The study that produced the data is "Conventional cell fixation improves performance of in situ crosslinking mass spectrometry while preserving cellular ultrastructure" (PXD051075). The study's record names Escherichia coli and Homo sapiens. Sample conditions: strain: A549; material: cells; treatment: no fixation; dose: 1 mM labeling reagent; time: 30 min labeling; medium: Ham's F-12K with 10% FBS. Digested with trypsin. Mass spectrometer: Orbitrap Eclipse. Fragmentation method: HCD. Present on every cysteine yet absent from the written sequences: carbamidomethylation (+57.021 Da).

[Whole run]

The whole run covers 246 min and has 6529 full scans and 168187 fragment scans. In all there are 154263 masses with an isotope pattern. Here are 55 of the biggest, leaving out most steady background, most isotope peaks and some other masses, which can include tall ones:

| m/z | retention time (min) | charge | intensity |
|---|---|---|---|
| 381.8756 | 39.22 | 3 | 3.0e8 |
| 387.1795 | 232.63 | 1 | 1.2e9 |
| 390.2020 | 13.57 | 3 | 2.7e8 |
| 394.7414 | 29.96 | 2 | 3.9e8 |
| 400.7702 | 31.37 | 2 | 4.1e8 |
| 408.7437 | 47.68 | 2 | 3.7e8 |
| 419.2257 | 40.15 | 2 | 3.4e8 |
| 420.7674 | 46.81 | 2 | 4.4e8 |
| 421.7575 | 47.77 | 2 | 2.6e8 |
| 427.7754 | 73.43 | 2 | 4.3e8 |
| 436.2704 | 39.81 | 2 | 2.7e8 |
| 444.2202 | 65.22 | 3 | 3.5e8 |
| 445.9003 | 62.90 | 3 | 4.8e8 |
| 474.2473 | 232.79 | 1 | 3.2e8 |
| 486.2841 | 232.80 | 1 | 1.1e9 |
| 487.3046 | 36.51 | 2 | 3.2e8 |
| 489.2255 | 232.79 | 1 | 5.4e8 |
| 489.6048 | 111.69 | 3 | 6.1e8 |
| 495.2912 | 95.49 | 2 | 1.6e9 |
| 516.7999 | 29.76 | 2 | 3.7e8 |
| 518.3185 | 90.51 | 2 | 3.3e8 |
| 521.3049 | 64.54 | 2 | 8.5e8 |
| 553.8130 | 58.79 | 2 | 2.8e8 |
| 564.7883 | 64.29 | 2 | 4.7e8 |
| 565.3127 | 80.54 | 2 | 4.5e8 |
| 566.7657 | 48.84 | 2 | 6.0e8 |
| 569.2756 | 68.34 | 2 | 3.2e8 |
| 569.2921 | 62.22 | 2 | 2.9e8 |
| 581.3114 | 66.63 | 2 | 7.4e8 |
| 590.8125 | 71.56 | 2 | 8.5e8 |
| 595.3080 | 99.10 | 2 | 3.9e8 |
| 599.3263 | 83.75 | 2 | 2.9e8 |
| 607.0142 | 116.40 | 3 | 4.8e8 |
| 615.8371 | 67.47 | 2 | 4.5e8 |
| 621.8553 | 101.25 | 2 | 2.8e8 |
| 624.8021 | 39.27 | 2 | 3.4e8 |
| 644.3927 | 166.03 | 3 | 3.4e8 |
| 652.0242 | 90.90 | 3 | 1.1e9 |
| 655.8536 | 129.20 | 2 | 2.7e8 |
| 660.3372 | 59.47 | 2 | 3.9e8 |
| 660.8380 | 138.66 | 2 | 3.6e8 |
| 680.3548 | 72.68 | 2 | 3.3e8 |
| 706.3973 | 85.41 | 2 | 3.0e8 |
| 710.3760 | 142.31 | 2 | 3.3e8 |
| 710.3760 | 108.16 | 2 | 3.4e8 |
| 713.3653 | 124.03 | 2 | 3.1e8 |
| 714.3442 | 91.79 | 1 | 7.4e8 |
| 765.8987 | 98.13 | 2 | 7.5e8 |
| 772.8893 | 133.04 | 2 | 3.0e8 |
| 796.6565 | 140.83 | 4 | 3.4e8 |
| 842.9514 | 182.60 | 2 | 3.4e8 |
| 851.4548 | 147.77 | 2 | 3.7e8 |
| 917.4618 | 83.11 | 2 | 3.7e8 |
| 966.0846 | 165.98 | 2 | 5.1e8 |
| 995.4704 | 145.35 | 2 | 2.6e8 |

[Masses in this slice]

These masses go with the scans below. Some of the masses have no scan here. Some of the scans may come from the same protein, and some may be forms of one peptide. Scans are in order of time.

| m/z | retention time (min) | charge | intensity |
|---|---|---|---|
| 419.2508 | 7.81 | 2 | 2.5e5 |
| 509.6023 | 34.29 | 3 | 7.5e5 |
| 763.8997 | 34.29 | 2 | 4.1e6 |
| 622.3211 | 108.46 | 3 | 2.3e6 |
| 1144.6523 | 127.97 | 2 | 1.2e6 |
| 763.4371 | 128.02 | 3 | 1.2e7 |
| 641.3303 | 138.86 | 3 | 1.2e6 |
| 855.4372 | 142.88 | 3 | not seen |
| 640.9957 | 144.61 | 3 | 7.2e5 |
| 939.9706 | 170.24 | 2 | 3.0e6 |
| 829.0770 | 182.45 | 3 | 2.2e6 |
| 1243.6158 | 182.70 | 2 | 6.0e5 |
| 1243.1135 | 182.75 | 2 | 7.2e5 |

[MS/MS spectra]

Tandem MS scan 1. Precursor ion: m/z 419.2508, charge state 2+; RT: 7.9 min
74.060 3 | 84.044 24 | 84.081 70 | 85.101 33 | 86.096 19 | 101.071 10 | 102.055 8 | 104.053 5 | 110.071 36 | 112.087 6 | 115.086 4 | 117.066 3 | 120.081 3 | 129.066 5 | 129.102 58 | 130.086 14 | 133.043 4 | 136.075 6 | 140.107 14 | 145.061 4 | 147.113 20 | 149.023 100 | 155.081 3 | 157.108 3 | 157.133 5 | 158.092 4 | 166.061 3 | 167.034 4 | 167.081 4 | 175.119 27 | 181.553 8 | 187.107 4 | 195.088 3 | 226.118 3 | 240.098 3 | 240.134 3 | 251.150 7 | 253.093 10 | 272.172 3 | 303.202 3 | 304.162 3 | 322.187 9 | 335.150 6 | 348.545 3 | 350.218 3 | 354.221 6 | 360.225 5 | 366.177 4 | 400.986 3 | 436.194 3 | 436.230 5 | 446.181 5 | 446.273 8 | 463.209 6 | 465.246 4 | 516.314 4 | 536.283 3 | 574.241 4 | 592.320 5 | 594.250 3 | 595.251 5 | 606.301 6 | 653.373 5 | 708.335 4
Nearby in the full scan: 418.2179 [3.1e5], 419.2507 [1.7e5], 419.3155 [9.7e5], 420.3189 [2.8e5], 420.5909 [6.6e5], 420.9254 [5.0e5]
Candidate: K[Propionyl]HNVGVK - 0.75
Fragment assignments:
mz,ion
147.113,y1
303.202,y3
516.314,y5
653.373,y6
322.187,b2
436.230,b3
592.320,b5
129.102,y1-H2O
130.086,y1-NH3
157.133,a1
84.081,immonium K-NH3
110.071,immonium H

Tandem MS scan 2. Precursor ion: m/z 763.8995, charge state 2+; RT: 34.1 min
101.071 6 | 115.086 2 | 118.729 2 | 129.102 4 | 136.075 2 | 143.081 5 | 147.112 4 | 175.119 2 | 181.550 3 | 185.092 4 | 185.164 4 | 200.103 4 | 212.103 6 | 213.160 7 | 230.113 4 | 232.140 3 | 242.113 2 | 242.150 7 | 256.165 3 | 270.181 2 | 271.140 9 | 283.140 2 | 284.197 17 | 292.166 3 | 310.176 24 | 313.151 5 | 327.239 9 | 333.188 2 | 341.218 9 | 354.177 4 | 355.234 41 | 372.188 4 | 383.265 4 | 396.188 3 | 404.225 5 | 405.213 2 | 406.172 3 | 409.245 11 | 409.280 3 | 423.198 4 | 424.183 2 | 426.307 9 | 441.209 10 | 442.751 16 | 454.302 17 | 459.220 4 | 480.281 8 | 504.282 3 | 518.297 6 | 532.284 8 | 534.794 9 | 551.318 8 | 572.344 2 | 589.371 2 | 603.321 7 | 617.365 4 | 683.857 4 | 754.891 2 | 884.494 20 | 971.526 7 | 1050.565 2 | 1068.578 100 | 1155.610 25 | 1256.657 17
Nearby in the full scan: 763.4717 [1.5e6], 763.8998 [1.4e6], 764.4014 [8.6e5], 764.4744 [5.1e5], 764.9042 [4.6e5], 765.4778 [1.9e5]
Candidate: AAQTSPSPK[Propionyl]AGAATGR - 0.90
Fragment assignments:
mz,ion
175.119,y1
232.140,y2
333.188,y3
404.225,y4
532.284,y6
603.321,y7
884.494,y9
442.751,y9++
971.526,y10
1068.578,y11
534.794,y11++
1155.610,y12
1256.657,y13
143.081,b2
271.140,b3
372.188,b4
459.220,b5
1050.565,y11-H2O
683.857,y14-H2O++
354.177,b4-H2O
441.209,b5-H2O
115.086,a2
754.891,p-H2O++
185.092,int. SP
200.103,int. AQ
212.103,int. QT-H2O
230.113,int. QT
256.165,int. K[Propionyl]A
101.071,immonium Q

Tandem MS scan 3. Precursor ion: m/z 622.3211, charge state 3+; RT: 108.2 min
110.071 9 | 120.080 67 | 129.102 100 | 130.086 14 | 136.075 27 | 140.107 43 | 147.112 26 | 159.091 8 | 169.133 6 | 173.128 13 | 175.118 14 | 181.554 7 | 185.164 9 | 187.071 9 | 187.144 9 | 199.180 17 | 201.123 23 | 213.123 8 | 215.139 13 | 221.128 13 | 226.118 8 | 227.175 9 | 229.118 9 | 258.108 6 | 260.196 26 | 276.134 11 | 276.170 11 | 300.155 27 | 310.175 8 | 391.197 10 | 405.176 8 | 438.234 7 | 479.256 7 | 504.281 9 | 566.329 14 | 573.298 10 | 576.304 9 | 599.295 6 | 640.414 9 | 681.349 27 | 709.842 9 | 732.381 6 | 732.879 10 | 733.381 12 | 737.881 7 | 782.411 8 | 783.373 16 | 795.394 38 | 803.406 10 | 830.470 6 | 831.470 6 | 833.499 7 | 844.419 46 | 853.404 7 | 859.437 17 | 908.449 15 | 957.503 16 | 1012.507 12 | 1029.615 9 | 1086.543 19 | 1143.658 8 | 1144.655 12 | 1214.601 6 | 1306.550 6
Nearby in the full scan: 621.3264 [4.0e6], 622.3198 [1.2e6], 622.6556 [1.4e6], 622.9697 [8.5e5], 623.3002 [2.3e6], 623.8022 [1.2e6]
Candidate: FKDIFQEIYDKQYK - 0.99
Fragment assignments:
mz,ion
147.112,y1
310.175,y2
438.234,y3
566.329,y4
681.349,y5
844.419,y6
957.503,y7
479.256,y7++
1086.543,y8
1214.601,y9
737.881,y11++
795.394,y12++
859.437,y13++
573.298,y13+++
276.170,b2
391.197,b3
504.281,b4
908.449,b7
129.102,y1-H2O
130.086,y1-NH3
599.295,y9-NH3++
201.123,int. DI-CO
229.118,int. DI
258.108,int. QE
276.134,int. FQ
405.176,int. FQE
120.080,immonium F
136.075,immonium Y

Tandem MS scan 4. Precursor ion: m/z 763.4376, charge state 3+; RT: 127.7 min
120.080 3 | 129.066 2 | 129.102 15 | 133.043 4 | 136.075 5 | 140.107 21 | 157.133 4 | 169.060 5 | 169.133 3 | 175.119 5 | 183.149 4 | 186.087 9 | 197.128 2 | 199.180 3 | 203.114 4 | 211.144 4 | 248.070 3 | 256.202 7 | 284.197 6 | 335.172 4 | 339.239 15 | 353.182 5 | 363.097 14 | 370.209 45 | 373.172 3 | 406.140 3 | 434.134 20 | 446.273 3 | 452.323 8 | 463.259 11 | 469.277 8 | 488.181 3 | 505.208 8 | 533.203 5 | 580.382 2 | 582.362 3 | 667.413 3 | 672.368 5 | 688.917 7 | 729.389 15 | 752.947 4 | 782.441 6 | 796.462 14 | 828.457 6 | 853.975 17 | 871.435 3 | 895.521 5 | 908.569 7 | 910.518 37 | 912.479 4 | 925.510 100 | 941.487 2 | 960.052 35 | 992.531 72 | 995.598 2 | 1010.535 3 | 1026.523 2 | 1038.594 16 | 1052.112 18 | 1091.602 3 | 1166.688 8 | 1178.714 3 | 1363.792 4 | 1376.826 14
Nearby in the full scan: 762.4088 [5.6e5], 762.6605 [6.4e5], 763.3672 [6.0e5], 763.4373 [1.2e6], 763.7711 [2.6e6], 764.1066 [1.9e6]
Candidate: GQK[Propionyl]VLDSGAPIKIPVGPETLGR - 0.90
Fragment assignments:
mz,ion
175.119,y1
446.273,y4
672.368,y6
729.389,y7
828.457,y8
925.510,y9
463.259,y9++
1038.594,y10
1166.688,y11
1376.826,y13
688.917,y13++
752.947,y15++
796.462,y16++
853.975,y17++
910.518,y18++
960.052,y19++
1052.112,y20++
186.087,b2
370.209,b3
469.277,b4
582.362,b5
912.479,b9
1363.792,b13
169.060,b2-NH3
353.182,b3-NH3
129.066,int. GA
169.133,int. PV-CO
183.149,int. PI-CO
197.128,int. PV
211.144,int. PI
256.202,int. K[Propionyl]V-CO
284.197,int. K[Propionyl]V
339.239,int. PIK
373.172,int. LDSG
452.323,int. PIKI

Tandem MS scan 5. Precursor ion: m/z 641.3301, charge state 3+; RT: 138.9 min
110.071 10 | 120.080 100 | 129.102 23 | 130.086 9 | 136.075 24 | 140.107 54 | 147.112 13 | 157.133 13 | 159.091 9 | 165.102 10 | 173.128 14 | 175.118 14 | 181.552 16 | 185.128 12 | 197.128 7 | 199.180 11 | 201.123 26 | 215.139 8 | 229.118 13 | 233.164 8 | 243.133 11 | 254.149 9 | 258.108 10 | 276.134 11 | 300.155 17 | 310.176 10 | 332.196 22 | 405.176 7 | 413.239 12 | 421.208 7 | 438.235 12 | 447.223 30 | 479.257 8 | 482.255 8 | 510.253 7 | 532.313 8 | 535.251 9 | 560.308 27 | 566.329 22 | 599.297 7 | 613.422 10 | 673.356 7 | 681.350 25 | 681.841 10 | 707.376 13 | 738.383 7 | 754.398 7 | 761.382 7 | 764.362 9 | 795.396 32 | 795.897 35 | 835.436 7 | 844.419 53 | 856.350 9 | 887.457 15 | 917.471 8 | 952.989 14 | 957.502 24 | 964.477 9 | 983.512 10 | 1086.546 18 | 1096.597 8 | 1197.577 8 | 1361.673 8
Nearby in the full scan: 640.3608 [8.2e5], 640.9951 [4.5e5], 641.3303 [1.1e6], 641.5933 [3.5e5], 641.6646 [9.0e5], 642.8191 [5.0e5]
Candidate: FK[Propionyl]DIFQEIYDKQYK with an M+1 precursor - 0.90
Fragment assignments:
mz,ion
147.112,y1
310.176,y2
438.235,y3
566.329,y4
681.350,y5
844.419,y6
957.502,y7
479.257,y7++
1086.546,y8
1361.673,y10
795.396,y12++
887.457,y13++
332.196,b2
447.223,b3
560.308,b4
707.376,b5
835.436,b6
964.477,b7
129.102,y1-H2O
130.086,y1-NH3
421.208,y3-NH3
1197.577,y9-NH3
599.297,y9-NH3++
532.313,a4
201.123,int. DI-CO
215.139,int. EI-CO
229.118,int. DI
243.133,int. EI
258.108,int. QE
276.134,int. FQ
300.155,int. K[Propionyl]D
405.176,int. FQE
413.239,int. K[Propionyl]DI
535.251,int. YDKQ
120.080,immonium F
136.075,immonium Y
795.897,y12++ isotope

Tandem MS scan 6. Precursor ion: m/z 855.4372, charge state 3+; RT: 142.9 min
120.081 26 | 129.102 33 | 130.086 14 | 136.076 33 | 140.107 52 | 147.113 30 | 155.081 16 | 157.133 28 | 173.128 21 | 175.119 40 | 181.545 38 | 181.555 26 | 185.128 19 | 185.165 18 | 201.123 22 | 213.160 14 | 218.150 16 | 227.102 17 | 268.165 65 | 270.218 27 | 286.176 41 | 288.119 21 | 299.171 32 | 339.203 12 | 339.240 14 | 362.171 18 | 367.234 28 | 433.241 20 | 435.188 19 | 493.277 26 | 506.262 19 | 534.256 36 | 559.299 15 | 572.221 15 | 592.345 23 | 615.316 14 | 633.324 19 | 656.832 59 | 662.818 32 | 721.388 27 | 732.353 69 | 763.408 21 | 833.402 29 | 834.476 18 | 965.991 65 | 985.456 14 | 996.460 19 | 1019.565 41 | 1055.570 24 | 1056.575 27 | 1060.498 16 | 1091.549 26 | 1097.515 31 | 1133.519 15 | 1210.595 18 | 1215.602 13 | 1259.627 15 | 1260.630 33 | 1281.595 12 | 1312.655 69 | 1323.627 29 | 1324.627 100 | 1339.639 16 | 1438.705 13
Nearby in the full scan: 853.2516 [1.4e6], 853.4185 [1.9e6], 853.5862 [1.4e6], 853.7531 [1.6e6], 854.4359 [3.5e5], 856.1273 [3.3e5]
Candidate: ATDFVVPGPGK[Propionyl]VEITYTPSDGTQK with an M+1 precursor - 0.90
Fragment assignments:
mz,ion
147.113,y1
433.241,y4
732.353,y7
833.402,y8
996.460,y9
1097.515,y10
1210.595,y11
1339.639,y12
1438.705,y13
965.991,y18++
288.119,b3
435.188,b4
534.256,b5
633.324,b6
129.102,y1-H2O
130.086,y1-NH3
155.081,b2-H2O
615.316,b6-H2O
506.262,a5
339.203,int. PGK[Propionyl]
362.171,int. DFV
493.277,int. PGPGK[Propionyl]
592.345,int. PGPGK[Propionyl]V
120.081,immonium F
136.076,immonium Y

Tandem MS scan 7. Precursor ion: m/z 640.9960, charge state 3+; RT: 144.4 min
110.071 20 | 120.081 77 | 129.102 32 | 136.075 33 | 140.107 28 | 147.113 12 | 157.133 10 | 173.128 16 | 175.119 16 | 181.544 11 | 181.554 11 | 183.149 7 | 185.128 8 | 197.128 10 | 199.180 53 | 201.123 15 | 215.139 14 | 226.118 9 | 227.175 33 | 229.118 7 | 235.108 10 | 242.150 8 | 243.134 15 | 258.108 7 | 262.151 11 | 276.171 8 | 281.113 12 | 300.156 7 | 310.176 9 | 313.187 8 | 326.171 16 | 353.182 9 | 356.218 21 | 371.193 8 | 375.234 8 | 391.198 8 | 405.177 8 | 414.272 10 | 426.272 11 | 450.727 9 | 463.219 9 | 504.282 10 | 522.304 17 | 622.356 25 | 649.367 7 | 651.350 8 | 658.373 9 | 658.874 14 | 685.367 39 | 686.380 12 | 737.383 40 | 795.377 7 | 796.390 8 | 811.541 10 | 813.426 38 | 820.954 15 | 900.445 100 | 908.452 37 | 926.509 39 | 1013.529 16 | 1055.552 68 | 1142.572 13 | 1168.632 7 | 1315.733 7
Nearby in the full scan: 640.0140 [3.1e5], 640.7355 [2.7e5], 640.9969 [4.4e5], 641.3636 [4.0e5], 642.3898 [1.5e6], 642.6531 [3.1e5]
Compared with scan 3, this peptide measures about 56.02 Da heavier. The peaks in common include scan 3's b2, b3, b4, b7, y1 and y2. Shifted by that mass: that scan's y4 to 622.356, y5 to 737.383, y6 to 900.445, y7 to 1013.529, y8 to 1142.572.
Candidate: FKDIFQEIYDK[Propionyl]QYK - 0.90
Fragment assignments:
mz,ion
147.113,y1
310.176,y2
622.356,y4
737.383,y5
900.445,y6
450.727,y6++
1013.529,y7
1142.572,y8
276.171,b2
391.198,b3
504.282,b4
651.350,b5
908.452,b7
129.102,y1-H2O
353.182,int. QEI-H2O
371.193,int. QEI
405.177,int. FQE
463.219,int. YDK[Propionyl]
120.081,immonium F
136.075,immonium Y

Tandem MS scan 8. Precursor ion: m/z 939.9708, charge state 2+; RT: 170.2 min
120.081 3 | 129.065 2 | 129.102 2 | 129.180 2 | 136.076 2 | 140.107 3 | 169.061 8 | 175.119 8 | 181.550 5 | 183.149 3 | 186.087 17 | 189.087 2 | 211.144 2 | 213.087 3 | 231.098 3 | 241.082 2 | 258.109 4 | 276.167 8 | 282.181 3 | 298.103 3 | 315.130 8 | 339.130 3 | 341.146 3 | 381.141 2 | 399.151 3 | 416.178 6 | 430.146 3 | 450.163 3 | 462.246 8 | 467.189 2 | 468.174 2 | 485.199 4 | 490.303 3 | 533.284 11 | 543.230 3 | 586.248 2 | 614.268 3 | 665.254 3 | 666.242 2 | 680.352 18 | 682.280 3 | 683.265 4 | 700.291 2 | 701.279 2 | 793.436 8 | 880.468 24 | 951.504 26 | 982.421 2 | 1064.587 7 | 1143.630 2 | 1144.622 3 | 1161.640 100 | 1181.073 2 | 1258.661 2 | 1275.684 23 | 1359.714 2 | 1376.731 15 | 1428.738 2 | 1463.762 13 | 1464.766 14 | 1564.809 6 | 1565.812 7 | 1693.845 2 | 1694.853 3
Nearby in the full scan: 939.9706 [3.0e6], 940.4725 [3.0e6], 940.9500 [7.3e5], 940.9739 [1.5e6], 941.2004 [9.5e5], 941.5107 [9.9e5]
Candidate: GQETSTNPIASIFAWTR - 0.99
Fragment assignments:
mz,ion
175.119,y1
276.167,y2
462.246,y3
533.284,y4
680.352,y5
793.436,y6
880.468,y7
951.504,y8
1064.587,y9
1161.640,y10
1275.684,y11
1376.731,y12
1463.762,y13
1564.809,y14
1693.845,y15
186.087,b2
315.130,b3
416.178,b4
1143.630,y10-H2O
1144.622,y10-NH3
1258.661,y11-NH3
1359.714,y12-NH3
169.061,b2-NH3
298.103,b3-NH3
399.151,b4-NH3
485.199,b5-H2O
586.248,b6-H2O
700.291,b7-H2O
701.279,b7-NH3
183.149,int. PI-CO
189.087,int. TS
211.144,int. PI
213.087,int. ET-H2O
231.098,int. ET
258.109,int. QE
282.181,int. PIA
120.081,immonium F
1464.766,y13 isotope
1565.812,y14 isotope
1694.853,y15 isotope

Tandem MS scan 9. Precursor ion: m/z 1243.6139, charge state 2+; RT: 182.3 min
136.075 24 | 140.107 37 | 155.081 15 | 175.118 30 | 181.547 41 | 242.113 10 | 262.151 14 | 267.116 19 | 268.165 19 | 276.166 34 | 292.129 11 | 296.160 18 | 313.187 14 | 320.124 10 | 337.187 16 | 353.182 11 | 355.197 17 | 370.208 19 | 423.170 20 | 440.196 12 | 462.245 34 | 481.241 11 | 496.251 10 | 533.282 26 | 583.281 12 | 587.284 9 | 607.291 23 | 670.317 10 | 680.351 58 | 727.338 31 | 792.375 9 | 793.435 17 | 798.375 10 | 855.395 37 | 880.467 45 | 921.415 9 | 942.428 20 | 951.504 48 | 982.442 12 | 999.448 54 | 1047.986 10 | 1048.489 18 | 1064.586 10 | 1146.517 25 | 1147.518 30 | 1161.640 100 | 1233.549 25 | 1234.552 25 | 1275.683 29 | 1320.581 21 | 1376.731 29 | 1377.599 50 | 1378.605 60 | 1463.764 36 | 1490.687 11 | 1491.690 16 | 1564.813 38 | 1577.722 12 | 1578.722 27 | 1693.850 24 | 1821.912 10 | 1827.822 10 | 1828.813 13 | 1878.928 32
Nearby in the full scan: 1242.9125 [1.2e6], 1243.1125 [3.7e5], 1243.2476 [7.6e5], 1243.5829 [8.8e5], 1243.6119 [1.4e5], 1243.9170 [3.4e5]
Candidate: MYQK[Propionyl]GQETSTNPIASIFAWTR with an M+1 precursor - 0.90
Fragment assignments:
mz,ion
175.118,y1
276.166,y2
462.245,y3
533.282,y4
680.351,y5
793.435,y6
880.467,y7
951.504,y8
1064.586,y9
1161.640,y10
1275.683,y11
1376.731,y12
1463.764,y13
1564.813,y14
1693.850,y15
1821.912,y16
1878.928,y17
423.170,b3
607.291,b4
792.375,b6
921.415,b7
267.116,a2
292.129,int. YQ
313.187,int. QK[Propionyl]
370.208,int. QK[Propionyl]G
136.075,immonium Y

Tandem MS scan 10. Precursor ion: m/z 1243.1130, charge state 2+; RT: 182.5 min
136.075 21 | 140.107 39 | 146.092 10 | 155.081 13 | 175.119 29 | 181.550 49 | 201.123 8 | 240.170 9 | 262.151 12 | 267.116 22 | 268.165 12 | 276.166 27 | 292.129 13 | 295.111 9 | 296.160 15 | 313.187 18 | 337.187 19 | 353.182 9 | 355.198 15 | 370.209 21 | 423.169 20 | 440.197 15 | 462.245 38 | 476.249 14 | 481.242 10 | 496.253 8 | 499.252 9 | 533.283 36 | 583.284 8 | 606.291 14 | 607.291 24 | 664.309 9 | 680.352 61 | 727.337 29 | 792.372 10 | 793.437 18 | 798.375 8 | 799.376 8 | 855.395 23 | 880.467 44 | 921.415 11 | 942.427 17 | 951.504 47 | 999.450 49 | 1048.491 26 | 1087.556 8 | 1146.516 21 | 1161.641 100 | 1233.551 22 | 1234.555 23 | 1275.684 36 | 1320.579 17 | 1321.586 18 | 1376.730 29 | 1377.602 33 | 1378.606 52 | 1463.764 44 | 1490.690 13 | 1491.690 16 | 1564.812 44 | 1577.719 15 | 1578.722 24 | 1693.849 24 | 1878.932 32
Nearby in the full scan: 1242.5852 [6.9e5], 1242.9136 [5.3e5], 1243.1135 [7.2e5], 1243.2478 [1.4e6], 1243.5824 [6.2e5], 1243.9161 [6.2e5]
Relative to scan 8, the neutral mass is about 606.28 Da heavier. The peaks in common include scan 8's y7, y8, y10, y11, y12, y13, y14 and y15. Moved by the same mass: scan 8's b2 to 792.372 (b6 here), b3 to 921.415 (b7 here).
Candidate: MYQK[Propionyl]GQETSTNPIASIFAWTR - 0.90
Fragment assignments:
mz,ion
175.119,y1
276.166,y2
462.245,y3
533.283,y4
680.352,y5
793.437,y6
880.467,y7
951.504,y8
1161.641,y10
1275.684,y11
1376.730,y12
1463.764,y13
1564.812,y14
1693.849,y15
1878.932,y17
295.111,b2
423.169,b3
607.291,b4
664.309,b5
792.372,b6
921.415,b7
1087.556,y19-NH3++
267.116,a2
201.123,int. SI
292.129,int. YQ
313.187,int. QK[Propionyl]
370.209,int. QK[Propionyl]G
476.249,int. YQK[Propionyl]
499.252,int. K[Propionyl]GQE
136.075,immonium Y

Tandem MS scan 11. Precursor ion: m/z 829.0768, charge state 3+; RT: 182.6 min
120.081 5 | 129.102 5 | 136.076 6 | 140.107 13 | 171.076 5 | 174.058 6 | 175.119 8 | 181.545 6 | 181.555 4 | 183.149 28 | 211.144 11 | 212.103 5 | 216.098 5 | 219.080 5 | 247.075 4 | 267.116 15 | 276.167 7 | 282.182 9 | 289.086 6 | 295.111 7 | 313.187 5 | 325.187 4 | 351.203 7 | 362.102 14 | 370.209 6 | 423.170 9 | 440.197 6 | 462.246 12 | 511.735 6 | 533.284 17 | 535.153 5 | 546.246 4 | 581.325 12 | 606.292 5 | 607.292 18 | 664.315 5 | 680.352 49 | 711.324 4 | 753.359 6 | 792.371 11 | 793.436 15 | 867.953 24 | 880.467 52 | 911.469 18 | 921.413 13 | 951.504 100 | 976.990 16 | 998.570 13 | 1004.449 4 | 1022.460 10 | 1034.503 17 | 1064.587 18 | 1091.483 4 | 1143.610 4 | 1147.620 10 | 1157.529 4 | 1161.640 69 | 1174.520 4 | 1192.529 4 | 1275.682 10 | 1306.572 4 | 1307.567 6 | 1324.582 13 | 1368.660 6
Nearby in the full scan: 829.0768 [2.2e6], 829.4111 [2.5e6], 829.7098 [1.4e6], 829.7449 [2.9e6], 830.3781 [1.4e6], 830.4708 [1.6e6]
The same neutral mass as scan 10, at another charge and at about the same time. Shared peaks include scan 10's y3, y4, y5, y6, y7, y8, y10 and y11.
Candidate: MYQK[Propionyl]GQETSTNPIASIFAWTR - 0.85
Fragment assignments:
mz,ion
175.119,y1
276.167,y2
462.246,y3
533.284,y4
680.352,y5
793.436,y6
880.467,y7
951.504,y8
1064.587,y9
1161.640,y10
581.325,y10++
1275.682,y11
911.469,y16++
295.111,b2
423.170,b3
607.292,b4
664.315,b5
792.371,b6
921.413,b7
1022.460,b8
511.735,b8++
1324.582,b11
711.324,b12++
1004.449,b8-H2O
1091.483,b9-H2O
546.246,b9-H2O++
1192.529,b10-H2O
1306.572,b11-H2O
1307.567,b11-NH3
267.116,a2
183.149,int. PI-CO
211.144,int. PI
212.103,int. NP
216.098,int. TN
282.182,int. PIA
313.187,int. QK[Propionyl]
325.187,int. NPI
370.209,int. QK[Propionyl]G
120.081,immonium F
136.076,immonium Y

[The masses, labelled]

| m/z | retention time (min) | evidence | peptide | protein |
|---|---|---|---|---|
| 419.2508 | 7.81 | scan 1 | K[Propionyl]HNVGVK (uncertain) | IDH1, if the peptide is right |
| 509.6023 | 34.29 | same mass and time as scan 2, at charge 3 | AAQTSPSPK[Propionyl]AGAATGR | ATP5F1B |
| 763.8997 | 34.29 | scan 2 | AAQTSPSPK[Propionyl]AGAATGR | ATP5F1B |
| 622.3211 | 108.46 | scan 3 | FKDIFQEIYDKQYK | IDH1 |
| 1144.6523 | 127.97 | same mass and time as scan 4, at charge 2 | GQK[Propionyl]VLDSGAPIKIPVGPETLGR | ATP5F1B |
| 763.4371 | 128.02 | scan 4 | GQK[Propionyl]VLDSGAPIKIPVGPETLGR | ATP5F1B |
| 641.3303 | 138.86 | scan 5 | FK[Propionyl]DIFQEIYDKQYK with an M+1 precursor | IDH1 |
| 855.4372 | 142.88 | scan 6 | ATDFVVPGPGK[Propionyl]VEITYTPSDGTQK with an M+1 precursor | IDH1 |
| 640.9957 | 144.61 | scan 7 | FKDIFQEIYDK[Propionyl]QYK | IDH1 |
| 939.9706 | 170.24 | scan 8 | GQETSTNPIASIFAWTR | IDH1 |
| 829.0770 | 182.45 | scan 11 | MYQK[Propionyl]GQETSTNPIASIFAWTR | IDH1 |
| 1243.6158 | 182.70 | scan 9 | MYQK[Propionyl]GQETSTNPIASIFAWTR with an M+1 precursor | IDH1 |
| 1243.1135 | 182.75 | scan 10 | MYQK[Propionyl]GQETSTNPIASIFAWTR | IDH1 |

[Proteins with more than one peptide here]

- Scans 2 and 4: 2 peptides of ATP synthase F(1) complex subunit beta, mitochondrial (ATP5F1B, P06576). These scans cover residues 47-62 and 122-143 of its 529 residues.
- Scans 3, 5, 6, 7, 8, 9, 10 and 11: 4 peptides of Isocitrate dehydrogenase [NADP] cytoplasmic (IDH1, O75874). These scans cover residues 141-164, 223-236 and 318-338 of its 414 residues. Scan 1 may belong here too.